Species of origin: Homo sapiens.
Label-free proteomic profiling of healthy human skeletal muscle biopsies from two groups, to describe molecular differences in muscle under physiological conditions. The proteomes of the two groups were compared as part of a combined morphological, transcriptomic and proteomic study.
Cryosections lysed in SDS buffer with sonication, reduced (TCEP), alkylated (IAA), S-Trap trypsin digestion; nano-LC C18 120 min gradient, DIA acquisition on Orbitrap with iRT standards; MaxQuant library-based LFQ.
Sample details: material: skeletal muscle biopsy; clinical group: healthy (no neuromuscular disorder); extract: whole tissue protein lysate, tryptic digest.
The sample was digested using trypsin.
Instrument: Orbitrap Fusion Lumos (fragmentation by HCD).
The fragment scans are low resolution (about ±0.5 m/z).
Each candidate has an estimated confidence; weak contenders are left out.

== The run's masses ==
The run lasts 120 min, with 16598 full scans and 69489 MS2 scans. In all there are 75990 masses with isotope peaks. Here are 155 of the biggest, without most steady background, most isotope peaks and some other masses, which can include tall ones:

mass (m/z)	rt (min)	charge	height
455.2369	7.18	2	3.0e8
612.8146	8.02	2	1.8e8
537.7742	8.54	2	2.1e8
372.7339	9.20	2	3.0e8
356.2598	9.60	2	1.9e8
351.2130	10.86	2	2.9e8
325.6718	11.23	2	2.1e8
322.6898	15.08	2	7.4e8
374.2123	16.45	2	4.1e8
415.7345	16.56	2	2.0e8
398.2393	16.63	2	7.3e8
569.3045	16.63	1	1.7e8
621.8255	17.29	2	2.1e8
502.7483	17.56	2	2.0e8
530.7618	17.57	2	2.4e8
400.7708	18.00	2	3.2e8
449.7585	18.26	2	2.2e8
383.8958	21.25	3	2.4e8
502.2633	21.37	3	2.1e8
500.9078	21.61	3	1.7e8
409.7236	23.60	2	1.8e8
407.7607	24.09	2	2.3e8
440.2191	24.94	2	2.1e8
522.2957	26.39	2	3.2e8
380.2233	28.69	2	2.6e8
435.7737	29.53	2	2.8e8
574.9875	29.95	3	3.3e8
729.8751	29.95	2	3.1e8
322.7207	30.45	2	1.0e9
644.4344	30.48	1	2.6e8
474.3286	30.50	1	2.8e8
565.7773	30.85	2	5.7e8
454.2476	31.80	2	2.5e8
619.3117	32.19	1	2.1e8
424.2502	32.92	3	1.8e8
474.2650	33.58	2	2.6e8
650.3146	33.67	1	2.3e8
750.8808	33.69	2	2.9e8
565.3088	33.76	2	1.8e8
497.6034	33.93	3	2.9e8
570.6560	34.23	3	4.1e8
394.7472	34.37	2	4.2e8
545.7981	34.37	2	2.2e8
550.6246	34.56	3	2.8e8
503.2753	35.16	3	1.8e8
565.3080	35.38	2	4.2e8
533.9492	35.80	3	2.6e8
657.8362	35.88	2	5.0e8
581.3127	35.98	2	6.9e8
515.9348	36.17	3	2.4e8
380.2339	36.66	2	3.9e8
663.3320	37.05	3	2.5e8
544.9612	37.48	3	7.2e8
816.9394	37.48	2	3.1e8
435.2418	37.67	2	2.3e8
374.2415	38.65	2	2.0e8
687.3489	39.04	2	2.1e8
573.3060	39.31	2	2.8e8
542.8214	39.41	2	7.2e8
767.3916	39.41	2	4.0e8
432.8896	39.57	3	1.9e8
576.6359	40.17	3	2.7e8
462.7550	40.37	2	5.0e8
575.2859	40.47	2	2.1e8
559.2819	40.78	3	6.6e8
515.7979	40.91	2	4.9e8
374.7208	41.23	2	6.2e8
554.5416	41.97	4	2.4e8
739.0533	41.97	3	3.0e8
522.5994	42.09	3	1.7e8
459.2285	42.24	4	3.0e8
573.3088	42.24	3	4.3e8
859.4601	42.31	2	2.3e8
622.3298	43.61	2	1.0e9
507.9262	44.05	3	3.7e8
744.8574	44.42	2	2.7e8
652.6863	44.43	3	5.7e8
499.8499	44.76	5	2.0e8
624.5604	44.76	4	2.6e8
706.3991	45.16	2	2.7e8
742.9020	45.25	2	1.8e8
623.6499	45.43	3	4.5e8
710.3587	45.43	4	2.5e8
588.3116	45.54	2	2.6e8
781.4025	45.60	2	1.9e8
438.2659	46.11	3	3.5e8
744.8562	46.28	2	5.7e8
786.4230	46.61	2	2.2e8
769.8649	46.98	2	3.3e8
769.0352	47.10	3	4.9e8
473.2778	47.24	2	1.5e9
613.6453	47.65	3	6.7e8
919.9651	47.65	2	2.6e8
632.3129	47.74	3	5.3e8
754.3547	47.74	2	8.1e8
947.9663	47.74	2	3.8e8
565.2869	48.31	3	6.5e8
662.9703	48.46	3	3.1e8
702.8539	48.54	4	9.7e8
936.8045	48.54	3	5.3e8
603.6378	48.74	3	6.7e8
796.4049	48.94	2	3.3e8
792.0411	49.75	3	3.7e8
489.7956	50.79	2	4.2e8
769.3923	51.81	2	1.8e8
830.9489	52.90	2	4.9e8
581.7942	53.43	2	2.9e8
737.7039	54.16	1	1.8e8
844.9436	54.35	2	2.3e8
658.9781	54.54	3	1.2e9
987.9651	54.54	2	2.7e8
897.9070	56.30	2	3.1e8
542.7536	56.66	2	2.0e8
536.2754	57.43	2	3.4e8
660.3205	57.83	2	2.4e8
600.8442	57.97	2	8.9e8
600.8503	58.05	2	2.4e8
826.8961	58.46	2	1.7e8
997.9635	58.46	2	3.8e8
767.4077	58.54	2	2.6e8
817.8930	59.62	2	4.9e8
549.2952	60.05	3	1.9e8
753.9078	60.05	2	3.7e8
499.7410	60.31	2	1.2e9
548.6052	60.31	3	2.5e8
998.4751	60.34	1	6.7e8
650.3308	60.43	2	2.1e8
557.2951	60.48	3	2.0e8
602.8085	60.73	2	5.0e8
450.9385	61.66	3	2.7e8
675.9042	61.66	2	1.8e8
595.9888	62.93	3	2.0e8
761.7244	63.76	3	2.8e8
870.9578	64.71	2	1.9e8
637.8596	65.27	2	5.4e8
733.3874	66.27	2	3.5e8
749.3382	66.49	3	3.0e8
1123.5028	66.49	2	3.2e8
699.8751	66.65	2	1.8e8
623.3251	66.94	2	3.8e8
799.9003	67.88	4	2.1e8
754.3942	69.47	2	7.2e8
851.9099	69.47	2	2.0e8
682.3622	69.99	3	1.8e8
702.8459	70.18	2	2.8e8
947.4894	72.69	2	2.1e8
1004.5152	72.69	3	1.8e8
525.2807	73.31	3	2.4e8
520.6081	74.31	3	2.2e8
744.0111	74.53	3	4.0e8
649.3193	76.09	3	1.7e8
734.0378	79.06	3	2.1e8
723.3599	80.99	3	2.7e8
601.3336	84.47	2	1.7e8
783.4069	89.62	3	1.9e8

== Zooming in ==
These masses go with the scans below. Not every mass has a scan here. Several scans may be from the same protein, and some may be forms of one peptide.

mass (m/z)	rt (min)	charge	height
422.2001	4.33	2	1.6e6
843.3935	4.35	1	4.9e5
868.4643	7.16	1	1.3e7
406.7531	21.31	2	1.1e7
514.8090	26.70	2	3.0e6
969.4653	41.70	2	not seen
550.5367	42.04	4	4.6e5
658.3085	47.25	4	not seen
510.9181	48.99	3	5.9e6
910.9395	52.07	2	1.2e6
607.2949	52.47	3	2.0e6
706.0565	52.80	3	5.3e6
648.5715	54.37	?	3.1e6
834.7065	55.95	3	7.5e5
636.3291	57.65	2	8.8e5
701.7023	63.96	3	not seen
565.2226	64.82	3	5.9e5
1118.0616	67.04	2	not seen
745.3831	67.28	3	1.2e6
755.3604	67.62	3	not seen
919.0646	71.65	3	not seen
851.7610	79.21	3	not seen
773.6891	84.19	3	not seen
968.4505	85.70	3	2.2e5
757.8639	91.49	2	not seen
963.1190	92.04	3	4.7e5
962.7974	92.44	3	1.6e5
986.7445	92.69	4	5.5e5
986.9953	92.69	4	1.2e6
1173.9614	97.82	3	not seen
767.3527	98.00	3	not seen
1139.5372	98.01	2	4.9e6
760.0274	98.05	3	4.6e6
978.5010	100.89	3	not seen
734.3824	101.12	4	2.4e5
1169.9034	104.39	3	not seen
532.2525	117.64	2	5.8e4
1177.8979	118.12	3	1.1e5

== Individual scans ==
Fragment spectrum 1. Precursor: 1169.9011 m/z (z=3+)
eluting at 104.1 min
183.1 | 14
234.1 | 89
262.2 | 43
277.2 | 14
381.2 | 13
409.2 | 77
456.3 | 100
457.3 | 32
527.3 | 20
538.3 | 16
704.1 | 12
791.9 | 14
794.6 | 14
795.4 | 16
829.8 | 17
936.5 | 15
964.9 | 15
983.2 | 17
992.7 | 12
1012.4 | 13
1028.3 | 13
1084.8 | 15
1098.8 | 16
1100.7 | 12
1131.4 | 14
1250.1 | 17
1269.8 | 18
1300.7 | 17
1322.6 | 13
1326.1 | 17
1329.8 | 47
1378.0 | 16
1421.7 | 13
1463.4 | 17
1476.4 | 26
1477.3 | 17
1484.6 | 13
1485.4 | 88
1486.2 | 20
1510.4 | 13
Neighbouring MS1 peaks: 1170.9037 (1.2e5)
ID: NFFEPTLLCNVTQDMLCTHEETFGPLAPVIK, very likely, 90%
Assigned peaks: [(456.3, "y4+"), (527.3, "y5+"), (794.6, "y8+"), (1300.7, "y12+"), (1329.8, "y24++"), (1485.4, "y27++"), (262.2, "b2+"), (409.2, "b3+"), (538.3, "b4+"), (234.1, "a2+"), (381.2, "a3+"), (457.3, "y4+ M+1")]

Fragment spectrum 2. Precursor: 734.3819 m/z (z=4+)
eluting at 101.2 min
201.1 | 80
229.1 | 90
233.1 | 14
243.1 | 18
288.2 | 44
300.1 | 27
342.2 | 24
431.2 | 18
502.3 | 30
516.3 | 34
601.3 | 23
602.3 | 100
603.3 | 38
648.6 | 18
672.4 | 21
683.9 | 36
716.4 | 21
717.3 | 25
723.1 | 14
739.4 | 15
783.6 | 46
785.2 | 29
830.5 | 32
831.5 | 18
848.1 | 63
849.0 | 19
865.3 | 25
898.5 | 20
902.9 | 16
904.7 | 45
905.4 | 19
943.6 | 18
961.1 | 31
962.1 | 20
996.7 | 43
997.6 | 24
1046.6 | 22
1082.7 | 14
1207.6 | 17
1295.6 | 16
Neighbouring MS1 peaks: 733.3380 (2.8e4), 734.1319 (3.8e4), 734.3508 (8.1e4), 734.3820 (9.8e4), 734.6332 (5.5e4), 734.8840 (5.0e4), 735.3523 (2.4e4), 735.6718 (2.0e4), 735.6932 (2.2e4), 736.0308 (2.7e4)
ID: DLLPSDMAVALLEAQAGTGHIIDPATSAR selected as M+1, very likely, 85%
Assigned peaks: [(602.3, "y6+"), (717.3, "y7+"), (830.5, "y8+"), (943.6, "y9+"), (1295.6, "y13+"), (648.6, "y13++"), (683.9, "y14++"), (783.6, "y16++"), (848.1, "y17++"), (904.7, "y18++"), (961.1, "y19++"), (996.7, "y20++"), (229.1, "b2+"), (342.2, "b3+"), (201.1, "a2+"), (603.3, "y6+ M+1"), (831.5, "y8+ M+1")]

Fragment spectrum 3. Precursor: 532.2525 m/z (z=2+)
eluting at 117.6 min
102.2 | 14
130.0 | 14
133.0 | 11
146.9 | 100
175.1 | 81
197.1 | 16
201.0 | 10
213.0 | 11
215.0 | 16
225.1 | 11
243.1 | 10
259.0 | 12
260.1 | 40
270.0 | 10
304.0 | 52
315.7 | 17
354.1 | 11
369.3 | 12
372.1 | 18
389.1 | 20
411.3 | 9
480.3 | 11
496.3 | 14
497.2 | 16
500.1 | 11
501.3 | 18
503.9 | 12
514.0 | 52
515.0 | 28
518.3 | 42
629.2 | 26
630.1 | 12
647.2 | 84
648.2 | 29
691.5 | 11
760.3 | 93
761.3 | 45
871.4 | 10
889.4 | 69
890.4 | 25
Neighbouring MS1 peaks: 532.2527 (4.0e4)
ID: SSEEAQKER, toss-up, 55% or TWEEELTR, long shot, 10%
Different peptides fit this precursor.
Assigned peaks under the best match: [(760.3, "y6+"), (889.4, "y7+"), (146.9, "a2+"), (175.1, "y1+ or b2+"), (304.0, "b3+ or y2+"), (871.4, "y7-H2O+ or b8-H2O+"), (761.3, "y6+ M+1"), (890.4, "y7+ M+1")]

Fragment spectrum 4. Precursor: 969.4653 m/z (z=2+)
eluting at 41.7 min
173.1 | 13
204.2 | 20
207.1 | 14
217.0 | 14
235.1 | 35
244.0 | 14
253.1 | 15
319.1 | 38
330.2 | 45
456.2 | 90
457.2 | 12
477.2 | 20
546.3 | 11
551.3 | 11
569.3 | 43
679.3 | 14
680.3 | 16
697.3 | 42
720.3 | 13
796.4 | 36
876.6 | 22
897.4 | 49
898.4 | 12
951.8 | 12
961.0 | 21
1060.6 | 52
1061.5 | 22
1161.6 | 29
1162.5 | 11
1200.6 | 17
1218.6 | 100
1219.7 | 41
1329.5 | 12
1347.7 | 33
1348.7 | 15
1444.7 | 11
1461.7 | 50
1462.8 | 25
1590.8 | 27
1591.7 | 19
ID: FSIENEGTYTVQIHDGK, near certain, 99%
Assigned peaks: [(204.2, "y2+"), (319.1, "y3+"), (456.2, "y4+"), (569.3, "y5+"), (697.3, "y6+"), (796.4, "y7+"), (897.4, "y8+"), (1060.6, "y9+"), (1161.6, "y10+"), (1218.6, "y11+"), (1347.7, "y12+"), (1461.7, "y13+"), (1590.8, "y14+"), (235.1, "b2+"), (477.2, "b4+"), (720.3, "b6+"), (551.3, "y5-H2O+"), (679.3, "y6-H2O+"), (680.3, "y6-NH3+"), (1200.6, "y11-H2O+"), (1329.5, "y12-H2O+"), (1444.7, "y13-NH3+"), (217.0, "b2-H2O+"), (330.2, "b3-H2O+"), (207.1, "a2+"), (457.2, "y4+ M+1"), (898.4, "y8+ M+1"), (1061.5, "y9+ M+1"), (1162.5, "y10+ M+1"), (1219.7, "y11+ M+1"), (1348.7, "y12+ M+1"), (1462.8, "y13+ M+1"), (1591.7, "y14+ M+1")]

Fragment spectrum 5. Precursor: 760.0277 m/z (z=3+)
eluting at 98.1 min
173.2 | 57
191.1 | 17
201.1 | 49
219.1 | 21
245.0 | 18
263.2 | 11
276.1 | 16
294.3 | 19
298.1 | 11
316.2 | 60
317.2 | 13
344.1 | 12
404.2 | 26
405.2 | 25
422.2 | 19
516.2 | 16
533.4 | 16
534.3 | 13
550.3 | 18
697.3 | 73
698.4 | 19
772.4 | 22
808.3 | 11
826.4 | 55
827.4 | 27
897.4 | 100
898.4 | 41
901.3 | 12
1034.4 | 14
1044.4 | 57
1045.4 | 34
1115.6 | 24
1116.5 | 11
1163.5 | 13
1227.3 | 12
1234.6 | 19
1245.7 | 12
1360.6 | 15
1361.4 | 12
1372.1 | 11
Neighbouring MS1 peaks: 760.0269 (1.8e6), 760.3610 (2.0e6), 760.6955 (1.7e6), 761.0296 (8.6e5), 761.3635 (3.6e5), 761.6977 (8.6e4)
ID: SLDLSGQAFDEAFAEFQQFK, near certain, 99%
Assigned peaks: [(294.3, "y2+"), (422.2, "y3+"), (550.3, "y4+"), (697.3, "y5+"), (826.4, "y6+"), (897.4, "y7+"), (1044.4, "y8+"), (1115.6, "y9+"), (201.1, "b2+"), (316.2, "b3+"), (516.2, "b5+"), (772.4, "b8+"), (1034.4, "b10+"), (1163.5, "b11+"), (1234.6, "b12+"), (404.2, "y3-H2O+"), (808.3, "y6-H2O+"), (298.1, "b3-H2O+"), (901.3, "b9-H2O+"), (173.2, "a2+"), (276.1, "y2-H2O+ or y4++"), (698.4, "y5+ M+1"), (827.4, "y6+ M+1"), (898.4, "y7+ M+1"), (1045.4, "y8+ M+1"), (1116.5, "y9+ M+1")]

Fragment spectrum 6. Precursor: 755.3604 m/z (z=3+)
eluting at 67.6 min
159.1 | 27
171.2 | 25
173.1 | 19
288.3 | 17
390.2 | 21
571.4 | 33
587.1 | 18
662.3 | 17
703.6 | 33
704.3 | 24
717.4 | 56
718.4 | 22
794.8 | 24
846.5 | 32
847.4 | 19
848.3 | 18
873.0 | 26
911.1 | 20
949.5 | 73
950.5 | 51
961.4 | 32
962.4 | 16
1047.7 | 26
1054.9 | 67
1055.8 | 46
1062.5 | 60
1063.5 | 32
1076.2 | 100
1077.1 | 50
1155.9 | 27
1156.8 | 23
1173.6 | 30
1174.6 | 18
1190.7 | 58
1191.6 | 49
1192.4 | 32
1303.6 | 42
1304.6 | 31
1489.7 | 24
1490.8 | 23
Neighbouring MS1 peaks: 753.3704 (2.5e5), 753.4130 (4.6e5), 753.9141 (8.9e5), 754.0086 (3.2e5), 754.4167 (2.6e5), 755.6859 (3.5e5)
ID: IGGSEEMAWLQICEPTEKDK, near certain, 99%
Assigned peaks: [(390.2, "y3+"), (717.4, "y6+"), (846.5, "y7+"), (949.5, "y8+"), (1062.5, "y9+"), (1190.7, "y10+"), (1303.6, "y11+"), (1489.7, "y12+"), (911.1, "y15++"), (1047.7, "y18++"), (1076.2, "y19++"), (171.2, "b2+"), (704.3, "b7+"), (961.4, "b9+"), (159.1, "immonium W"), (718.4, "y6+ M+1"), (847.4, "y7+ M+1"), (950.5, "y8+ M+1"), (962.4, "b9+ M+1"), (1063.5, "y9+ M+1"), (1191.6, "y10+ M+1"), (1304.6, "y11+ M+1"), (1490.8, "y12+ M+1")]

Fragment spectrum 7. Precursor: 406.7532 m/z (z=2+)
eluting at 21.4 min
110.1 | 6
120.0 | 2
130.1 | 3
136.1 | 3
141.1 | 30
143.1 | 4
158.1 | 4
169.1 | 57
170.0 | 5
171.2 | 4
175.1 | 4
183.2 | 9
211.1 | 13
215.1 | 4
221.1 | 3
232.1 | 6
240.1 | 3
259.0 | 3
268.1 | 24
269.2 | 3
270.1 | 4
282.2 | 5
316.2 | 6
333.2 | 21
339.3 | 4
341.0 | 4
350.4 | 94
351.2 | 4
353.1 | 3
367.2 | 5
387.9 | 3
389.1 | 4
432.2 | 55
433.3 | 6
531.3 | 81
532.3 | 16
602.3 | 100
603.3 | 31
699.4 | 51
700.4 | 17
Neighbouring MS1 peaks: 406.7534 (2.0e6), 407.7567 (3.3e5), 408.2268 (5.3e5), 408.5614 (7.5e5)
ID: no reliable match

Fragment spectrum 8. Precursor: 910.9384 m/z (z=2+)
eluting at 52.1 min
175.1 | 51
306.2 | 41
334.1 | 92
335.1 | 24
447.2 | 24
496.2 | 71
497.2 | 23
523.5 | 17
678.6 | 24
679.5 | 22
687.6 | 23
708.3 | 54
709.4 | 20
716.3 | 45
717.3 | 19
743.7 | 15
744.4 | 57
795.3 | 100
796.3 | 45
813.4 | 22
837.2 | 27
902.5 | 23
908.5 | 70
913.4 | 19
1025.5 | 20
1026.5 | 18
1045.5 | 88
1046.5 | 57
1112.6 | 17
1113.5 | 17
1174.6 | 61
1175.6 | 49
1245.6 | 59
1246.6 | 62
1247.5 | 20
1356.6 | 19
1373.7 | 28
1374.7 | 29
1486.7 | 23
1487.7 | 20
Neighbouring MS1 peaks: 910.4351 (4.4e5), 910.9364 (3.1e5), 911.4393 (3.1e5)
ID: FWLQ(+0.98)AEHLSPDASYR, toss-up, 50% or FWLQAEHLSPDASYR selected as M+1, toss-up, 40%
A deamidated peptide is hard to tell from a heavier isotope of the unmodified one.
Assigned peaks under the best match: [(175.1, "y1+"), (496.2, "y4+"), (708.3, "y6+"), (795.3, "y7+"), (908.5, "y8+"), (1045.5, "y9+"), (523.5, "y9++"), (1174.6, "y10+"), (1245.6, "y11+"), (1374.7, "y12+"), (1487.7, "y13+"), (744.4, "y13++"), (334.1, "b2+"), (447.2, "b3+"), (913.4, "b7+"), (1026.5, "b8+"), (1113.5, "b9+"), (1356.6, "y12-H2O+"), (306.2, "a2+"), (497.2, "y4+ M+1"), (709.4, "y6+ M+1"), (796.3, "y7+ M+1"), (1046.5, "y9+ M+1"), (1175.6, "y10+ M+1")]

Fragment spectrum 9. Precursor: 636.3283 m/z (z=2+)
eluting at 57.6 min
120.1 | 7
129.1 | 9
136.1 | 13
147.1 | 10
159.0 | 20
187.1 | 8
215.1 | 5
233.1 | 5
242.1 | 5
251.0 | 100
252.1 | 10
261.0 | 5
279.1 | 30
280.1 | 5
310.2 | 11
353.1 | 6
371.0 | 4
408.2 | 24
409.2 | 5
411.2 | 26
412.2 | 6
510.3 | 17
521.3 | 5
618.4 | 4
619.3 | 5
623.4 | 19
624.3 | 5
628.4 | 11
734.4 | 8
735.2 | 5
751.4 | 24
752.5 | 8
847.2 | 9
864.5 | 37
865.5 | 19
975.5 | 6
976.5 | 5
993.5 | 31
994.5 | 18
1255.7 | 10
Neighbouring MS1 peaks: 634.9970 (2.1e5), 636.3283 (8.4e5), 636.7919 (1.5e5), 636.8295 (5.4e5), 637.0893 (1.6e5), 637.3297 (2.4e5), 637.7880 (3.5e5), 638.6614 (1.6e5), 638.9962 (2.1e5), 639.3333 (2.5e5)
ID: DYELQLVTYK, near certain, 99%
Assigned peaks: [(147.1, "y1+"), (310.2, "y2+"), (411.2, "y3+"), (510.3, "y4+"), (623.4, "y5+"), (751.4, "y6+"), (864.5, "y7+"), (993.5, "y8+"), (279.1, "b2+"), (408.2, "b3+"), (521.3, "b4+"), (129.1, "y1-H2O+"), (975.5, "y8-H2O+"), (261.0, "b2-H2O+"), (251.0, "a2+"), (734.4, "y6-NH3+ or a6+"), (136.1, "immonium Y"), (409.2, "b3+ M+1"), (412.2, "y3+ M+1"), (624.3, "y5+ M+1"), (752.5, "y6+ M+1"), (865.5, "y7+ M+1"), (994.5, "y8+ M+1")]

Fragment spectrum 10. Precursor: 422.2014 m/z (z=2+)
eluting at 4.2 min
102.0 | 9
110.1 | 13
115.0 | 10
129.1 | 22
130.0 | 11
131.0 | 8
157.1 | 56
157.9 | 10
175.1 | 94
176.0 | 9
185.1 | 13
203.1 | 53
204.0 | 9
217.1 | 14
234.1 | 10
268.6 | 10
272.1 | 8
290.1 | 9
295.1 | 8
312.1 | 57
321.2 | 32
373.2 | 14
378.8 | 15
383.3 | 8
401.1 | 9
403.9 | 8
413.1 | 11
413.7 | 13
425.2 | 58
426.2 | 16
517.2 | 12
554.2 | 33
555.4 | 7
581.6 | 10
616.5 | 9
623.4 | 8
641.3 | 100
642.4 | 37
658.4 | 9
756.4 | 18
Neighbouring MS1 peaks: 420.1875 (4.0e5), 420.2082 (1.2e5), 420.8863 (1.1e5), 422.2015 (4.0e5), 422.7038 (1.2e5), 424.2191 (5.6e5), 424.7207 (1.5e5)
ID: SDSEIHR, near certain, 99%
Assigned peaks: [(312.1, "y2+"), (425.2, "y3+"), (554.2, "y4+"), (641.3, "y5+"), (321.2, "y5++"), (756.4, "y6+"), (378.8, "y6++"), (203.1, "b2+"), (290.1, "b3+"), (157.1, "y1-H2O+"), (295.1, "y2-NH3+"), (623.4, "y5-H2O+"), (185.1, "b2-H2O+"), (272.1, "b3-H2O+"), (401.1, "b4-H2O+"), (175.1, "y1+ or a2+"), (413.1, "prec-H2O++"), (110.1, "immonium H"), (426.2, "y3+ M+1"), (555.4, "y4+ M+1"), (642.4, "y5+ M+1")]

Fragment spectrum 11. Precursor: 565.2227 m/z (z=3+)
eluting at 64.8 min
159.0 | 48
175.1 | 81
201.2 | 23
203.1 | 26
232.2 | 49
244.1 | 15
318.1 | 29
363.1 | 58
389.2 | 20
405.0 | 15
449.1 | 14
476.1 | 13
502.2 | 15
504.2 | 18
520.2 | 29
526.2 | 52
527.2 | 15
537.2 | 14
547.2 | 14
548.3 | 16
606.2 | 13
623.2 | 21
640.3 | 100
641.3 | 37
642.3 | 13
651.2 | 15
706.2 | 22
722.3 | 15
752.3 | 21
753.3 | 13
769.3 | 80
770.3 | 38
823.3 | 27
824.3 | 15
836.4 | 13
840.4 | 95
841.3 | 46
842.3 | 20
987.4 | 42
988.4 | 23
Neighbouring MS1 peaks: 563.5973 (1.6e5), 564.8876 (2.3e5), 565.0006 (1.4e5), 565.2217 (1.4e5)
ID: AMDSDWFAEN(+0.98)YMGR, very likely, 95%
Assigned peaks: [(175.1, "y1+"), (232.2, "y2+"), (363.1, "y3+"), (526.2, "y4+"), (641.3, "y5+"), (770.3, "y6+"), (203.1, "b2+"), (318.1, "b3+"), (405.0, "b4+"), (520.2, "b5+"), (706.2, "b6+"), (623.2, "y5-H2O+"), (752.3, "y6-H2O+"), (823.3, "y7-H2O+"), (502.2, "b5-H2O+"), (159.0, "immonium W"), (642.3, "y5+ M+1"), (753.3, "y6-H2O+ M+1"), (824.3, "y7-H2O+ M+1")]

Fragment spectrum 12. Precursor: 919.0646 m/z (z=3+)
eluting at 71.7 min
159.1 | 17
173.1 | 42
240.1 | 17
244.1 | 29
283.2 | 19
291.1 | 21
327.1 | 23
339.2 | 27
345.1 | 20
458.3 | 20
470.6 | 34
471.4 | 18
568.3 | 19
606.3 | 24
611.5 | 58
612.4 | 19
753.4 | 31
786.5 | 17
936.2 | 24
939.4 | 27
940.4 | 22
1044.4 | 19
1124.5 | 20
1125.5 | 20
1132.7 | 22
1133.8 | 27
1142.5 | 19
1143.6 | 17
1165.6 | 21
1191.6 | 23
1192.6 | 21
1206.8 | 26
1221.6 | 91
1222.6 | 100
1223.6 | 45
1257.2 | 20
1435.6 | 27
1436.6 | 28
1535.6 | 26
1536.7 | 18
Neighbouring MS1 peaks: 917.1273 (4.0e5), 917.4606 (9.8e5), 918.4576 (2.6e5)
ID: DGATFSC(+57.02)EVSHDEVPGQWFWEGSK, near certain, 99%
Assigned peaks: [(291.1, "y3+"), (606.3, "y5+"), (753.4, "y6+"), (470.6, "y7++"), (1124.5, "y9+"), (1221.6, "y10+"), (611.5, "y10++"), (568.3, "y14+++"), (1132.7, "y19++"), (173.1, "b2+"), (244.1, "b3+"), (345.1, "b4+"), (1435.6, "b13+"), (327.1, "b4-H2O+"), (939.4, "y7+ or a9+"), (159.1, "immonium W"), (1436.6, "b13+ M+1")]

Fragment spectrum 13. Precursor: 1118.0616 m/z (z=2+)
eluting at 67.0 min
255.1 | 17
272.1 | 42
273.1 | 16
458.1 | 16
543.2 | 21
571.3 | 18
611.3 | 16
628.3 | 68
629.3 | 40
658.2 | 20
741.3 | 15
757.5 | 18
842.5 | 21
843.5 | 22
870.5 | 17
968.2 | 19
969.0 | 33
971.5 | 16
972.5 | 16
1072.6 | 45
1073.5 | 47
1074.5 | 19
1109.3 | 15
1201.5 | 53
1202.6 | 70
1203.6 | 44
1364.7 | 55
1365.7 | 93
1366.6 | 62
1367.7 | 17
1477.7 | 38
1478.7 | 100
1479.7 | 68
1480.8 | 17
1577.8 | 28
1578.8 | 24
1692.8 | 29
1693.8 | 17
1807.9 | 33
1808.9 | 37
ID: no peptide assigned

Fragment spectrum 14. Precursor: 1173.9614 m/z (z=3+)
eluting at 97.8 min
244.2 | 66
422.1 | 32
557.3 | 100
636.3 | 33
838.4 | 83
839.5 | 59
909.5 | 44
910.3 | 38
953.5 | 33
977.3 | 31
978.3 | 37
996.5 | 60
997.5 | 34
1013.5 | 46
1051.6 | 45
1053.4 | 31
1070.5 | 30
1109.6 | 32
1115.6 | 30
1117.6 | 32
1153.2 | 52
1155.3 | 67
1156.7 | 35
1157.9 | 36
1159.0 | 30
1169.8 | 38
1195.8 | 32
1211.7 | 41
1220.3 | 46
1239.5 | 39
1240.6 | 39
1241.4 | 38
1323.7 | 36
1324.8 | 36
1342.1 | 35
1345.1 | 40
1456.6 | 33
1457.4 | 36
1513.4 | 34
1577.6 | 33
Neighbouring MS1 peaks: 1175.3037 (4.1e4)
ID: SSAFPPNLLTSPPSVAVAESGSVITLSAPIAPSEPK selected as M+1, very likely, 90%
Assigned peaks: [(244.2, "y2+"), (557.3, "y5+"), (838.4, "y8+"), (909.5, "y9+"), (996.5, "y10+"), (1109.6, "y11+"), (1323.7, "y13+"), (1115.6, "b11+"), (1155.3, "b24++"), (977.3, "y20++ or b20++"), (997.5, "y10+ M+1"), (1324.8, "y13+ M+1")]

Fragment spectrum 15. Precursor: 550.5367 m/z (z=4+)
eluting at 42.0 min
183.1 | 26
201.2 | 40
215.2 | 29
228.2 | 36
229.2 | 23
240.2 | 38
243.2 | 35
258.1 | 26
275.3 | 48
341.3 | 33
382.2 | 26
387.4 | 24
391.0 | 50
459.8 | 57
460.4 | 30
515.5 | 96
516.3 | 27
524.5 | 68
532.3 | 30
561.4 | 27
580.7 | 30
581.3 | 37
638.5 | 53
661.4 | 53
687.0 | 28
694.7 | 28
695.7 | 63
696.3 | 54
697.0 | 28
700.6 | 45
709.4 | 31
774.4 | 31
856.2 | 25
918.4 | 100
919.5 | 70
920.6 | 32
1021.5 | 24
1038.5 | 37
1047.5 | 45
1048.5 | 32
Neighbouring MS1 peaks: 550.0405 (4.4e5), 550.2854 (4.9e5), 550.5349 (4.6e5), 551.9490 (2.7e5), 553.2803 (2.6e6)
ID: TKLEQQVD(-18.01)DLEGSLEQEKK, long shot, 35% or T(-18.01)KLEQQVDDLEGSLEQEKK, long shot, 25% or TKLE(-18.01)QQVDDLEGSLEQEKK, long shot, 15% or TKLEQQVDD(-18.01)LEGSLEQEKK, long shot, 5%
Too few site-determining ions to place the modification firmly.
Assigned peaks under the best match: [(275.3, "y2+"), (532.3, "y4+"), (661.4, "y5+"), (774.4, "y6+"), (918.4, "y8+"), (459.8, "y8++"), (1047.5, "y9+"), (524.5, "y9++"), (581.3, "y10++"), (638.5, "y11++"), (687.0, "y12++"), (1021.5, "b9-H2O+"), (919.5, "y8+ M+1"), (1048.5, "y9+ M+1")]

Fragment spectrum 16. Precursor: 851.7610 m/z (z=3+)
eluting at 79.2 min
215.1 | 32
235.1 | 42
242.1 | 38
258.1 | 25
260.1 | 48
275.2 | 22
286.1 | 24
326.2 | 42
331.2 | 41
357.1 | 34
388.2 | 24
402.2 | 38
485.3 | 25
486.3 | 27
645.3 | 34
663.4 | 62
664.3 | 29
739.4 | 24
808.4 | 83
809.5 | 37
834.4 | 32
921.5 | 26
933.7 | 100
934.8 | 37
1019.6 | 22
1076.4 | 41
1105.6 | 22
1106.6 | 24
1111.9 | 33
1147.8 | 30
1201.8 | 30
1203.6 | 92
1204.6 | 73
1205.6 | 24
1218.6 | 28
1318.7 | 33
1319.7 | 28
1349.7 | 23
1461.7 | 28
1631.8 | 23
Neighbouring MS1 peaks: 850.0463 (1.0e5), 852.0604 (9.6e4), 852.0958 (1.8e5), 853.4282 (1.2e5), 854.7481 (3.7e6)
ID: AGMAAVADPHSLLDPN(+0.98)AIYQELQK, long shot, 30% or AGMAAVADPHSLLDPNAIYQELQK selected as M+1, long shot, 15%
A deamidated peptide is hard to tell from a heavier isotope of the unmodified one.
Assigned peaks under the best match: [(275.2, "y2+"), (388.2, "y3+"), (645.3, "y5+"), (808.4, "y6+"), (921.5, "y7+"), (1319.7, "y11+"), (933.7, "y16++"), (1076.4, "y19++"), (1111.9, "y20++"), (1147.8, "y21++"), (260.1, "b3+"), (331.2, "b4+"), (402.2, "b5+"), (1349.7, "b14+"), (258.1, "y2-NH3+"), (242.1, "b3-H2O+"), (809.5, "y6+ M+1")]

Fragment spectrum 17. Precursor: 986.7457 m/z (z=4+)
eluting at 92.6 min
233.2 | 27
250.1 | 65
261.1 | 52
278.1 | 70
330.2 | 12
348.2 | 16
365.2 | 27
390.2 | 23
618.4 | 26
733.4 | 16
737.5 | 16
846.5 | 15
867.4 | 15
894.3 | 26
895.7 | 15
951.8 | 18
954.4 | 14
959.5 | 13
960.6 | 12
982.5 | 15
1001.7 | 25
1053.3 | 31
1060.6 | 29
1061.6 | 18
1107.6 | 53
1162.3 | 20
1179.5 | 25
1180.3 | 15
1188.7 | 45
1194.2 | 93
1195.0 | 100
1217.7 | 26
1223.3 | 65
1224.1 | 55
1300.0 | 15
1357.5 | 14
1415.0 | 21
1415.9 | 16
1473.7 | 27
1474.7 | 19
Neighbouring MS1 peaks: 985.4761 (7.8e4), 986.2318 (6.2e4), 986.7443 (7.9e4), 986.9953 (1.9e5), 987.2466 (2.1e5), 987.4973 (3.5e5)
ID: NYSPYYNTIDDLKDQIVDLTVGNNKTLLDIDNTR, near certain, 99%
Assigned peaks: [(390.2, "y3+"), (618.4, "y5+"), (733.4, "y6+"), (846.5, "y7+"), (959.5, "y8+"), (1060.6, "y9+"), (1188.7, "y10+"), (1473.7, "y13+"), (737.5, "y13++"), (894.3, "y16++"), (951.8, "y17++"), (1179.5, "y21++"), (1300.0, "y23++"), (1357.5, "y24++"), (1415.0, "y25++"), (1053.3, "y28+++"), (1107.6, "y29+++"), (1194.2, "y31+++"), (1223.3, "y32+++"), (278.1, "b2+"), (365.2, "b3+"), (1224.1, "b32+++"), (261.1, "b2-NH3+"), (348.2, "b3-NH3+"), (250.1, "a2+"), (982.5, "prec-H2O++++"), (1061.6, "y9+ M+1"), (1474.7, "y13+ M+1")]

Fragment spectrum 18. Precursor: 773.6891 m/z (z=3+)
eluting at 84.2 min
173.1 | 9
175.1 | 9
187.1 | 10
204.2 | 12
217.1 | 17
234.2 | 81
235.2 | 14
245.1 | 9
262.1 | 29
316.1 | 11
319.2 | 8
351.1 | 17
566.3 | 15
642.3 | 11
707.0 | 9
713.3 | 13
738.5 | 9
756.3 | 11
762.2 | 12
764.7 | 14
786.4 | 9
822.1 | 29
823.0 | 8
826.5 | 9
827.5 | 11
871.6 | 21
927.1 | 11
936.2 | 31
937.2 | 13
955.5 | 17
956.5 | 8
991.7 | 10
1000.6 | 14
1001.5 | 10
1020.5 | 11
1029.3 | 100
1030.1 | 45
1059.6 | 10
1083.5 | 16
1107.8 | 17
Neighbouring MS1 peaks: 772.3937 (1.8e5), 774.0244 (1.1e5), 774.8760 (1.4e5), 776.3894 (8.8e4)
ID: NFGEEVDDESLKELFSQFGK selected as M+1, likely, 75%
Assigned peaks: [(204.2, "y2+"), (351.1, "y3+"), (566.3, "y5+"), (713.3, "y6+"), (826.5, "y7+"), (955.5, "y8+"), (1083.5, "y9+"), (642.3, "y11++"), (707.0, "y12++"), (764.7, "y13++"), (822.1, "y14++"), (871.6, "y15++"), (936.2, "y16++"), (1000.6, "y17++"), (1029.3, "y18++"), (262.1, "b2+"), (319.2, "b3+"), (187.1, "y2-NH3+"), (927.1, "y16-H2O++"), (245.1, "b2-NH3+"), (234.2, "a2+"), (956.5, "y8+ M+1")]

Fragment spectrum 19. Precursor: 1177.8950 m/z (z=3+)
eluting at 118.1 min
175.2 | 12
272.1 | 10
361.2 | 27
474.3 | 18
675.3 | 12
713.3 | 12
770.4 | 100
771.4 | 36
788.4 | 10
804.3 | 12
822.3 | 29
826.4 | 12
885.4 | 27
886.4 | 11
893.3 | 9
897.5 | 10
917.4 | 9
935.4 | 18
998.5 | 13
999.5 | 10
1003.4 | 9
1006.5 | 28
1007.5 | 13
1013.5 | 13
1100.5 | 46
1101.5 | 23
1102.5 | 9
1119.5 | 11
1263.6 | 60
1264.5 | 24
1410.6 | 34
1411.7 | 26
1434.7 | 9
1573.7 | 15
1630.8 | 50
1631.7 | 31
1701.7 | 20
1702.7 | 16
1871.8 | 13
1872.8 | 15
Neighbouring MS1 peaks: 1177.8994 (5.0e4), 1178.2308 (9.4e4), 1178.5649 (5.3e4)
ID: FDTEEEAIAIANAADVGLAGYFYSQDPAQIWR, near certain, 99%
Assigned peaks: [(175.2, "y1+"), (361.2, "y2+"), (474.3, "y3+"), (770.4, "y6+"), (885.4, "y7+"), (1013.5, "y8+"), (1100.5, "y9+"), (1263.6, "y10+"), (1410.6, "y11+"), (1573.7, "y12+"), (1630.8, "y13+"), (1701.7, "y14+"), (1871.8, "y16+"), (822.3, "b7+"), (935.4, "b8+"), (1006.5, "b9+"), (1119.5, "b10+"), (804.3, "b7-H2O+"), (917.4, "b8-H2O+"), (771.4, "y6+ M+1"), (886.4, "y7+ M+1"), (1007.5, "b9+ M+1"), (1264.5, "y10+ M+1"), (1411.7, "y11+ M+1"), (1631.7, "y13+ M+1"), (1702.7, "y14+ M+1"), (1872.8, "y16+ M+1")]

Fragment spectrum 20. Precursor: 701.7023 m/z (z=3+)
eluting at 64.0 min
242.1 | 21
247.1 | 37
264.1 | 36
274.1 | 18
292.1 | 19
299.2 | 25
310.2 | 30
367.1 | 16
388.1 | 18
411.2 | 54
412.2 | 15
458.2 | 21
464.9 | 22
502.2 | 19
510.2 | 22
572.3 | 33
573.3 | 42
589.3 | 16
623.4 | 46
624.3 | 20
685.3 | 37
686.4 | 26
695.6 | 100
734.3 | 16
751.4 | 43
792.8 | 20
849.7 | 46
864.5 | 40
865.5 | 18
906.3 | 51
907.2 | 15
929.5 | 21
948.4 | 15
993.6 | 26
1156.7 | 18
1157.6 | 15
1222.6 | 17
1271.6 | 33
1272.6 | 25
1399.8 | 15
ID: QYIN(+0.98)AIKDYELQLVTYK, long shot, 20% or QYINAIKDYELQLVTYK selected as M+1, long shot, 15%
A deamidated peptide is hard to tell from a heavier isotope of the unmodified one.
Assigned peaks under the best match: [(310.2, "y2+"), (411.2, "y3+"), (510.2, "y4+"), (623.4, "y5+"), (751.4, "y6+"), (864.5, "y7+"), (993.6, "y8+"), (1156.7, "y9+"), (1271.6, "y10+"), (1399.8, "y11+"), (792.8, "y13++"), (849.7, "y14++"), (906.3, "y15++"), (292.1, "b2+"), (734.3, "y6-NH3+"), (274.1, "b2-H2O+"), (388.1, "b3-NH3+"), (502.2, "b4-H2O+"), (573.3, "b5-H2O+"), (929.5, "b8-H2O+"), (1222.6, "b10-NH3+"), (264.1, "a2+"), (695.6, "prec-H2O+++"), (412.2, "y3+ M+1"), (624.3, "y5+ M+1"), (865.5, "y7+ M+1"), (1157.6, "y9+ M+1"), (1272.6, "y10+ M+1")]

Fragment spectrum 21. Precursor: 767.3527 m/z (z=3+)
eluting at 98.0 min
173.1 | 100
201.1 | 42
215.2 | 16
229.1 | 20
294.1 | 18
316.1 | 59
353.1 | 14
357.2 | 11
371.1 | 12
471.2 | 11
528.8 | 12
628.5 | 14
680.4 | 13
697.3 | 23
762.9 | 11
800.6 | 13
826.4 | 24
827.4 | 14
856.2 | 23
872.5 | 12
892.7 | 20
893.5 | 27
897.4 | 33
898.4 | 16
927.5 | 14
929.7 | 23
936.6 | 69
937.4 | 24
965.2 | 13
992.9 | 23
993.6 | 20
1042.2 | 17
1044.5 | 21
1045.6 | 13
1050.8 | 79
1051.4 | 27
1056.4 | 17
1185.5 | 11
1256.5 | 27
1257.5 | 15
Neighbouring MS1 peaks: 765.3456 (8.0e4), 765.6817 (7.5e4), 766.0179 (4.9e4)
Relative to scan 5, the neutral mass is about 21.98 Da heavier. The peaks in common include scan 5's b2+, b3+, y2+, y5+, y6+, y7+ and y8+. Moved by the same mass: scan 5's b10+ to 1056.4, b11+ to 1185.5, b12+ to 1256.5.
ID: SLDLSGQAFDEAFAEFQQFK plus a sodium ion in place of a proton (+21.982 Da), site not determined, very likely, 90%
Assigned peaks: [(294.1, "y2+"), (697.3, "y5+"), (826.4, "y6+"), (897.4, "y7+"), (1044.5, "y8+"), (800.6, "y13++"), (892.7, "y15++"), (936.6, "y16++"), (992.9, "y17++"), (1050.8, "y18++"), (201.1, "b2+"), (316.1, "b3+"), (215.2, "b4++"), (1056.4, "b10+"), (528.8, "b10++"), (1185.5, "b11+"), (1256.5, "b12+"), (680.4, "y5-NH3+"), (927.5, "y16-H2O++"), (173.1, "a2+"), (827.4, "y6+ M+1"), (898.4, "y7+ M+1"), (1045.6, "y8+ M+1"), (1257.5, "b12+ M+1")]

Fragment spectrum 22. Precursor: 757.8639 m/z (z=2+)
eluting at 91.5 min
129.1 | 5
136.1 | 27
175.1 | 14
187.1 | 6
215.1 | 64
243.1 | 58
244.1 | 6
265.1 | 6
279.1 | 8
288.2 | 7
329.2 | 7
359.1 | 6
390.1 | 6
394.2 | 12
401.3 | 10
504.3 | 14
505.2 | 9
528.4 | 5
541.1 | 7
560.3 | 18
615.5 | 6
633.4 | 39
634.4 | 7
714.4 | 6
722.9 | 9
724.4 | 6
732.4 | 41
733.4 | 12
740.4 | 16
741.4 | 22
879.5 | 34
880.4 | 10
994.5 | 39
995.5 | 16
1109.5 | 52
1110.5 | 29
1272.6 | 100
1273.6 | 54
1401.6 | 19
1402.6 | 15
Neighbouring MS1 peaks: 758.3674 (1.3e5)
ID: IEYDDFVECLLR, near certain, 99%
Assigned peaks: [(175.1, "y1+"), (288.2, "y2+"), (401.3, "y3+"), (504.3, "y4+"), (633.4, "y5+"), (732.4, "y6+"), (879.5, "y7+"), (994.5, "y8+"), (1109.5, "y9+"), (1272.6, "y10+"), (1401.6, "y11+"), (243.1, "b2+"), (714.4, "y6-H2O+"), (215.1, "a2+"), (136.1, "immonium Y"), (634.4, "y5+ M+1"), (733.4, "y6+ M+1"), (880.4, "y7+ M+1"), (995.5, "y8+ M+1"), (1110.5, "y9+ M+1"), (1273.6, "y10+ M+1"), (1402.6, "y11+ M+1")]

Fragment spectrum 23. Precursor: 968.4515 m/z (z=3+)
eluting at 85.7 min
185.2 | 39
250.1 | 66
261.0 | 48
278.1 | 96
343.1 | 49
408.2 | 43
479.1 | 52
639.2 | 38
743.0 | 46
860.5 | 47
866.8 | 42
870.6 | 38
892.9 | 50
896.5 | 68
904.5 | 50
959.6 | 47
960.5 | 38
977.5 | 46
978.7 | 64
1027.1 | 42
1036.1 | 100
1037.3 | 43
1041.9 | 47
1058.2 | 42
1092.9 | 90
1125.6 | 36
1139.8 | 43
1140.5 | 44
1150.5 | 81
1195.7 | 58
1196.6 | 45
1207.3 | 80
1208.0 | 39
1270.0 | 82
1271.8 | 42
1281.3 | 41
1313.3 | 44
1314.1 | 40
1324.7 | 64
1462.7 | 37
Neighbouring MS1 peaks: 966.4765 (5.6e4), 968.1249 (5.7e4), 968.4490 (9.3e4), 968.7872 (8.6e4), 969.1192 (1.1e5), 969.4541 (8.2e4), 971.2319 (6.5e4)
ID: AGLTM(+15.99)N(+0.98)DIDAFEFHEAFSGQILANFK, long shot, 35% or AGLTM(+15.99)NDIDAFEFHEAFSGQ(+0.98)ILANFK, long shot, 35%
Too few site-determining ions to place the modification firmly.
Assigned peaks under the best match: [(408.2, "y3+"), (479.1, "y4+"), (977.5, "y9+"), (1195.7, "y11+"), (1324.7, "y12+"), (978.7, "y17++"), (1092.9, "y19++"), (1150.5, "y20++"), (1207.3, "y21++"), (1281.3, "y22++"), (343.1, "b4+"), (1036.1, "y18++ or b19++"), (1196.6, "y11+ M+1")]

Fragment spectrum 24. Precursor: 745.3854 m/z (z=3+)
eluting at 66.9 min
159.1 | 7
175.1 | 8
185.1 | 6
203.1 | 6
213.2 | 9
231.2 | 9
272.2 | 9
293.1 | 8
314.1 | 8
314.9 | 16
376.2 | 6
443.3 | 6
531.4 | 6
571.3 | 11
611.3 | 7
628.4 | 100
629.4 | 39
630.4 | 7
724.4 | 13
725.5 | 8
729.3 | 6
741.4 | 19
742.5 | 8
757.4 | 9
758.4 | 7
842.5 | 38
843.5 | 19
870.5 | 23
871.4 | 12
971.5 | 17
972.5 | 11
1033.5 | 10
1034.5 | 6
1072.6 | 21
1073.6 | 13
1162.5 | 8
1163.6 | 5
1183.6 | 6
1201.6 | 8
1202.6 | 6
ID: WLKDDVLYETETLPNLER, near certain, 99%
Assigned peaks: [(175.1, "y1+"), (531.4, "y4+"), (628.4, "y5+"), (314.9, "y5++"), (741.4, "y6+"), (842.5, "y7+"), (971.5, "y8+"), (1072.6, "y9+"), (1201.6, "y10+"), (757.4, "b6+"), (870.5, "b7+"), (1033.5, "b8+"), (1162.5, "b9+"), (611.3, "y5-NH3+"), (724.4, "y6-NH3+"), (1183.6, "y10-H2O+"), (729.3, "a6+"), (272.2, "b4++ or a2+"), (629.4, "y5+ M+1"), (742.5, "y6+ M+1"), (843.5, "y7+ M+1"), (871.4, "b7+ M+1"), (972.5, "y8+ M+1"), (1034.5, "b8+ M+1"), (1073.6, "y9+ M+1"), (1163.6, "b9+ M+1"), (1202.6, "y10+ M+1")]

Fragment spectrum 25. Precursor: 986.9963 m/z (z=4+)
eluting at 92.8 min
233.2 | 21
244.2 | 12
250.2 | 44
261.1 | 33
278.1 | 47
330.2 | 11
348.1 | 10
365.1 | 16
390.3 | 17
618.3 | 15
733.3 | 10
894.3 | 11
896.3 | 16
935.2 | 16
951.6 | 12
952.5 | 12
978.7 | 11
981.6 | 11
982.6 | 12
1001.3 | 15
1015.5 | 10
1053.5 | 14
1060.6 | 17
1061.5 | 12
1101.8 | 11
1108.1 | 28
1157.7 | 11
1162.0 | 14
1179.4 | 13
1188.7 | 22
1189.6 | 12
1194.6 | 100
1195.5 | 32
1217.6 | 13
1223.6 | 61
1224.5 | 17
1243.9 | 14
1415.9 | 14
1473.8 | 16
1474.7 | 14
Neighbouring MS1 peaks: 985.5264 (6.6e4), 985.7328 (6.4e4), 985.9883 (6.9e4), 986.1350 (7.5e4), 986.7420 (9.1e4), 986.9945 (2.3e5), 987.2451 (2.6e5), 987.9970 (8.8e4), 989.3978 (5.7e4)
ID: NYSPYYNTIDDLKDQIVDLTVGNNKTLLDIDNTR selected as M+1, likely, 75%
Assigned peaks: [(390.3, "y3+"), (618.3, "y5+"), (733.3, "y6+"), (1060.6, "y9+"), (1188.7, "y10+"), (1473.8, "y13+"), (894.3, "y16++"), (951.6, "y17++"), (1001.3, "y18++"), (1179.4, "y21++"), (278.1, "b2+"), (365.1, "b3+"), (261.1, "b2-NH3+"), (348.1, "b3-NH3+"), (250.2, "a2+"), (982.6, "prec-H2O++++"), (1061.5, "y9+ M+1"), (1189.6, "y10+ M+1"), (1474.7, "y13+ M+1")]

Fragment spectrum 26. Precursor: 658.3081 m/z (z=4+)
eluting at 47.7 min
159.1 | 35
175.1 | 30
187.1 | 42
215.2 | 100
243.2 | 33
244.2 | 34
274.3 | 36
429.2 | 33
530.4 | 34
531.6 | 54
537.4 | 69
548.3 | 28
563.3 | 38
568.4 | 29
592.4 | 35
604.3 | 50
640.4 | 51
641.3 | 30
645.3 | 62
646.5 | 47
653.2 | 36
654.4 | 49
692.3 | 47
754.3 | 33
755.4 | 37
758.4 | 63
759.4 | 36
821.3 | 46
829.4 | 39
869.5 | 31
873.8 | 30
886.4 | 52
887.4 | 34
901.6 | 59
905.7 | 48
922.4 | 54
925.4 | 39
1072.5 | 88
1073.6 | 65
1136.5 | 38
ID: KQGPHFAEYLHWDVTEEC(+57.02)EVR, near certain, 99%
Assigned peaks: [(175.1, "y1+"), (274.3, "y2+"), (563.3, "y4+"), (692.3, "y5+"), (821.3, "y6+"), (922.4, "y7+"), (1136.5, "y9+"), (548.3, "b5+"), (537.4, "b13+++"), (905.7, "b15++"), (604.3, "b15+++"), (159.1, "immonium W")]

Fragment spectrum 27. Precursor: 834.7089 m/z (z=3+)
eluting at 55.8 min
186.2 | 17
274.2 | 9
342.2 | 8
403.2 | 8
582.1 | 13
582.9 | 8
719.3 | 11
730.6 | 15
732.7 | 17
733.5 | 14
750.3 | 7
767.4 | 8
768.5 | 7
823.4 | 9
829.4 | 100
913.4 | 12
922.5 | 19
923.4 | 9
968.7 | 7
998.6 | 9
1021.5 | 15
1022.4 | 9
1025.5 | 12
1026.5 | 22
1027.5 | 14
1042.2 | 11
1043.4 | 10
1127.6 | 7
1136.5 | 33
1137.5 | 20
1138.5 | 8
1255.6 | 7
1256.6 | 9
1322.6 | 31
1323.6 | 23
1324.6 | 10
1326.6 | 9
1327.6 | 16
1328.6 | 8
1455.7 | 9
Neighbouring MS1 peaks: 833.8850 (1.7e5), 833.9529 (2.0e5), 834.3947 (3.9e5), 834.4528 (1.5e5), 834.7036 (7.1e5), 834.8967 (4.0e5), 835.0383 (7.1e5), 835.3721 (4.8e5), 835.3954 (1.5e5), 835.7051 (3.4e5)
Relative to scan 26, the neutral mass is about 128.10 Da lighter. The peaks in common include that scan's y2+, y7+ and y9+.
ID: QGPHFAEYLHWDVTEEC(+57.02)EVR, near certain, 99%
Assigned peaks: [(274.2, "y2+"), (922.5, "y7+"), (1021.5, "y8+"), (1136.5, "y9+"), (1322.6, "y10+"), (730.6, "y11++"), (968.7, "y15++"), (1042.2, "y16++"), (186.2, "b2+"), (767.4, "b7+"), (750.3, "b7-NH3+"), (913.4, "b8-NH3+"), (1025.5, "b9-H2O+"), (1026.5, "b9-NH3+"), (923.4, "y7+ M+1"), (1022.4, "y8+ M+1"), (1027.5, "b9-NH3+ M+1"), (1137.5, "y9+ M+1"), (1323.6, "y10+ M+1")]

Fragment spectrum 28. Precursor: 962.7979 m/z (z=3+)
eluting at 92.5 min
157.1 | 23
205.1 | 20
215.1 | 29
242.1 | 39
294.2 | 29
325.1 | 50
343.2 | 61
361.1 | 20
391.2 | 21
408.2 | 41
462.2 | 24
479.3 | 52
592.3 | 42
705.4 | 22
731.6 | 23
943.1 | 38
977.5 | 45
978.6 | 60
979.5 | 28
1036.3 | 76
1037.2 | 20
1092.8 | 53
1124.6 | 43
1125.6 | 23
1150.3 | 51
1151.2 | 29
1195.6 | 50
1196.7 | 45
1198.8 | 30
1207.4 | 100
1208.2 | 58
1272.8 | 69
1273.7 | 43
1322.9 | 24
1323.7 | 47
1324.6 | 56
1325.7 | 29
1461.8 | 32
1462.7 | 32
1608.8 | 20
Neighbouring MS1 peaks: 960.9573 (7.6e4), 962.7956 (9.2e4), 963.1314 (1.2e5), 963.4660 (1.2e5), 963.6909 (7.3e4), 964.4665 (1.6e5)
ID: AGLTMNDIDAFEFHEAFSGQILANFK, near certain, 99%
Assigned peaks: [(294.2, "y2+"), (408.2, "y3+"), (479.3, "y4+"), (592.3, "y5+"), (705.4, "y6+"), (977.5, "y9+"), (1124.6, "y10+"), (1195.6, "y11+"), (1324.6, "y12+"), (1461.8, "y13+"), (731.6, "y13++"), (1608.8, "y14+"), (943.1, "y16++"), (978.6, "y17++"), (1036.3, "y18++"), (1092.8, "y19++"), (1150.3, "y20++"), (1207.4, "y21++"), (1272.8, "y22++"), (1322.9, "y23++"), (242.1, "b3+"), (343.2, "b4+"), (391.2, "y3-NH3+"), (462.2, "y4-NH3+"), (1198.8, "y21-NH3++"), (325.1, "b4-H2O+"), (1125.6, "y10+ M+1"), (1196.7, "y11+ M+1"), (1325.7, "y12+ M+1"), (1462.7, "y13+ M+1")]

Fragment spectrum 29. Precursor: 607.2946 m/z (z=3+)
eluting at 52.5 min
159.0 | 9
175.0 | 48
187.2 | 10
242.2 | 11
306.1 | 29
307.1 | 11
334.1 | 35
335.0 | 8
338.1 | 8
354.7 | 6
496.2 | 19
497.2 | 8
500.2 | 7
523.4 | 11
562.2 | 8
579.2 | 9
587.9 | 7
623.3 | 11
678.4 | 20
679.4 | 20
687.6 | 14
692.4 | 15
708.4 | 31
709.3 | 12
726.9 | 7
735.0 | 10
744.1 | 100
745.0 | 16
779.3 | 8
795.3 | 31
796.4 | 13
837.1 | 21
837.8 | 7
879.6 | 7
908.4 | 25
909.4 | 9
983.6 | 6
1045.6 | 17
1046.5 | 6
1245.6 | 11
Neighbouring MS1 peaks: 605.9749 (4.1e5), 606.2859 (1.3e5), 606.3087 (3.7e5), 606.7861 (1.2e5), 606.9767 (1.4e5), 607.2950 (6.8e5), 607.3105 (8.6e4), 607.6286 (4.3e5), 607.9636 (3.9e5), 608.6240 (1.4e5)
ID: FWLQAEHLSPDASYR, near certain, 99%
Assigned peaks: [(175.0, "y1+"), (338.1, "y2+"), (496.2, "y4+"), (708.4, "y6+"), (354.7, "y6++"), (795.3, "y7+"), (908.4, "y8+"), (1045.6, "y9+"), (523.4, "y9++"), (587.9, "y10++"), (1245.6, "y11+"), (623.3, "y11++"), (687.6, "y12++"), (744.1, "y13++"), (837.1, "y14++"), (334.1, "b2+"), (678.4, "y12-H2O++"), (735.0, "y13-H2O++"), (306.1, "a2+ or y5++"), (579.2, "y10-NH3++ or y10-H2O++"), (159.0, "immonium W"), (497.2, "y4+ M+1"), (709.3, "y6+ M+1"), (796.4, "y7+ M+1"), (909.4, "y8+ M+1"), (1046.5, "y9+ M+1")]

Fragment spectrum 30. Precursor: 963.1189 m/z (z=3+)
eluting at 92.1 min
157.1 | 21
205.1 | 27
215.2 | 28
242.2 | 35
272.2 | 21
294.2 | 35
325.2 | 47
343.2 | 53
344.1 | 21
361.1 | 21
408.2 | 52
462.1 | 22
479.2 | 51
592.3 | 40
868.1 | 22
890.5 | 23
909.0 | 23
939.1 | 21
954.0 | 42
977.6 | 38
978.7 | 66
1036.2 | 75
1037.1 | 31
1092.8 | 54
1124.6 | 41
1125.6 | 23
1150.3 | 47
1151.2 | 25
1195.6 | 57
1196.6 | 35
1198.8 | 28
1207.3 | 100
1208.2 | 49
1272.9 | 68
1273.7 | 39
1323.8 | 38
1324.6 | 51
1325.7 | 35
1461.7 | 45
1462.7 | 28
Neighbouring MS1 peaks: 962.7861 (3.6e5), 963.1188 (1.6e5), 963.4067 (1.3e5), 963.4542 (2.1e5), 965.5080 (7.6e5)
Compared with scan 28, the neutral mass is about 0.96 Da heavier. Shared peaks include scan 28's y12+, y13+, y17++, y18++, y19++, y20++, y21++ and y22++.
ID: AGLTMN(+0.98)DIDAFEFHEAFSGQILANFK, toss-up, 55% or AGLTMNDIDAFEFHEAFSGQILANFK selected as M+1, long shot, 20%
Assigned peaks under the best match: [(294.2, "y2+"), (408.2, "y3+"), (205.1, "y3++"), (479.2, "y4+"), (592.3, "y5+"), (890.5, "y8+"), (977.6, "y9+"), (1124.6, "y10+"), (1195.6, "y11+"), (1324.6, "y12+"), (1461.7, "y13+"), (978.7, "y17++"), (1036.2, "y18++"), (1092.8, "y19++"), (1150.3, "y20++"), (1207.3, "y21++"), (1272.9, "y22++"), (1323.8, "y23++"), (242.2, "b3+"), (343.2, "b4+"), (462.1, "y4-NH3+"), (1198.8, "y21-H2O++"), (325.2, "b4-H2O+"), (1125.6, "y10+ M+1"), (1196.6, "y11+ M+1"), (1325.7, "y12+ M+1"), (1462.7, "y13+ M+1")]

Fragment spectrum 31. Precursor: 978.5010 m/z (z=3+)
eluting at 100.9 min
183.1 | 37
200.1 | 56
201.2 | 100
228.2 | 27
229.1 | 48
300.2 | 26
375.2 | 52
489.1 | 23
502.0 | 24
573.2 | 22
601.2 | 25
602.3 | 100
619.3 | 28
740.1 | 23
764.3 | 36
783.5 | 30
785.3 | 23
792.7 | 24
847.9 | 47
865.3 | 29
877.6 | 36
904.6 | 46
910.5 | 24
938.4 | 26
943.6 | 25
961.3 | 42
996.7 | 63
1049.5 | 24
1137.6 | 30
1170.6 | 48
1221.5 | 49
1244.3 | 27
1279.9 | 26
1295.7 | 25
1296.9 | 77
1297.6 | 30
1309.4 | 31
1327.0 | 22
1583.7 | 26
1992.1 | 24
ID: DLLPSDMAVALLEAQAGTGHIIDPATSAR, very likely, 90%
Assigned peaks: [(602.3, "y6+"), (943.6, "y9+"), (1137.6, "y11+"), (1295.7, "y13+"), (783.5, "y16++"), (847.9, "y17++"), (904.6, "y18++"), (961.3, "y19++"), (1992.1, "y20+"), (996.7, "y20++"), (1296.9, "y26++"), (229.1, "b2+"), (228.2, "y2-H2O+"), (201.2, "a2+"), (1221.5, "b12-H2O+ or y12-NH3+")]

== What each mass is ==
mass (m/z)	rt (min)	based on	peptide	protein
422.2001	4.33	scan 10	SDSEIHR	MYOM2
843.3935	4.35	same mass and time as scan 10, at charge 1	SDSEIHR	MYOM2
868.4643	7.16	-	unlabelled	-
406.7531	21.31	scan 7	unlabelled	-
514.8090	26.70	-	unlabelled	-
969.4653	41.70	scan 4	FSIENEGTYTVQIHDGK	MYOM2
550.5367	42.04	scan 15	TKLEQQVD(-18.01)DLEGSLEQEKK (site uncertain)	MYH4 (or a close relative)
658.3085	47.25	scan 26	KQGPHFAEYLHWDVTEEC(+57.02)EVR	MYOM2
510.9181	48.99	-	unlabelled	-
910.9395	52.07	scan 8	FWLQ(+0.98)AEHLSPDASYR (uncertain)	MYOM2
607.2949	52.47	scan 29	FWLQAEHLSPDASYR	MYOM2
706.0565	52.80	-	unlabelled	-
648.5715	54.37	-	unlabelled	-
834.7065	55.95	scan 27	QGPHFAEYLHWDVTEEC(+57.02)EVR	MYOM2
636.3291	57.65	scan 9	DYELQLVTYK	PLEC
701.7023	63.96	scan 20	QYIN(+0.98)AIKDYELQLVTYK (only a guess)	PLEC, if the peptide is right
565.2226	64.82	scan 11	AMDSDWFAEN(+0.98)YMGR	HADHB
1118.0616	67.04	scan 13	unlabelled	-
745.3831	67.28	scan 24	WLKDDVLYETETLPNLER	MYOM2
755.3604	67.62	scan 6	IGGSEEMAWLQICEPTEKDK	MYOM2
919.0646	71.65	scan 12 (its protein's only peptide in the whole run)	DGATFSC(+57.02)EVSHDEVPGQWFWEGSK	OBSCN (rests on one peptide)
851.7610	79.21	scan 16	AGMAAVADPHSLLDPN(+0.98)AIYQELQK (only a guess)	SLC27A1, if the peptide is right
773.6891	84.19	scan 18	NFGEEVDDESLKELFSQFGK selected as M+1 (uncertain)	PABPC4, if the peptide is right
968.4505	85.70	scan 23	AGLTM(+15.99)N(+0.98)DIDAFEFHEAFSGQILANFK (only a guess)	HADHB, if the peptide is right
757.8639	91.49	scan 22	IEYDDFVECLLR	NDUFS5
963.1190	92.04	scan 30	AGLTMN(+0.98)DIDAFEFHEAFSGQILANFK (uncertain)	HADHB, if the peptide is right
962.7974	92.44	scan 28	AGLTMNDIDAFEFHEAFSGQILANFK	HADHB
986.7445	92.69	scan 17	NYSPYYNTIDDLKDQIVDLTVGNNKTLLDIDNTR	KRT9 (or a close relative), a contaminant
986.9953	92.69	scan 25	NYSPYYNTIDDLKDQIVDLTVGNNKTLLDIDNTR selected as M+1 (uncertain)	KRT9 (or a close relative), a contaminant, if the peptide is right
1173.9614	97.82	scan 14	SSAFPPNLLTSPPSVAVAESGSVITLSAPIAPSEPK selected as M+1	NACA
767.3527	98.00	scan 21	SLDLSGQAFDEAFAEFQQFK with a sodium ion in place of a proton (+21.982 Da); the site is not settled	MYOM2
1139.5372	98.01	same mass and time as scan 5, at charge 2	SLDLSGQAFDEAFAEFQQFK	MYOM2
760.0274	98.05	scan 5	SLDLSGQAFDEAFAEFQQFK	MYOM2
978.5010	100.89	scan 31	DLLPSDMAVALLEAQAGTGHIIDPATSAR	PLEC
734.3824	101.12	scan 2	DLLPSDMAVALLEAQAGTGHIIDPATSAR selected as M+1	PLEC
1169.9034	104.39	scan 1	NFFEPTLLCNVTQDMLCTHEETFGPLAPVIK	ALDH5A1
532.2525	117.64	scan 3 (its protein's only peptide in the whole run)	SSEEAQKER (uncertain)	USP33, if the peptide is right (rests on one peptide)
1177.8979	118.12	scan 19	FDTEEEAIAIANAADVGLAGYFYSQDPAQIWR	ALDH5A1

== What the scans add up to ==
- Scans 1 and 19: 2 peptides of Succinate-semialdehyde dehydrogenase, mitochondrial (ALDH5A1, P51649). These scans cover residues 418-480 of its 535 residues.
- Scans 2, 9 and 31: 2 peptides of Plectin (PLEC, Q15149). These scans cover residues 1418-1427 and 3184-3212 of its 4684 residues. Scan 20 may belong here too.
- Scans 4, 5, 6, 8, 10, 21, 24, 26, 27 and 29: 8 peptides of Myomesin-2 (MYOM2, P54296). These scans cover residues 1034-1048, 1057-1063, 1080-1096, 1127-1147, 1163-1180, 1279-1298 and 1315-1334 of its 1465 residues.
- Scans 11 and 28: 2 peptides of Trifunctional enzyme subunit beta, mitochondrial (HADHB, P55084). These scans cover residues 366-405 of its 474 residues. Scans 23 and 30 may belong here too.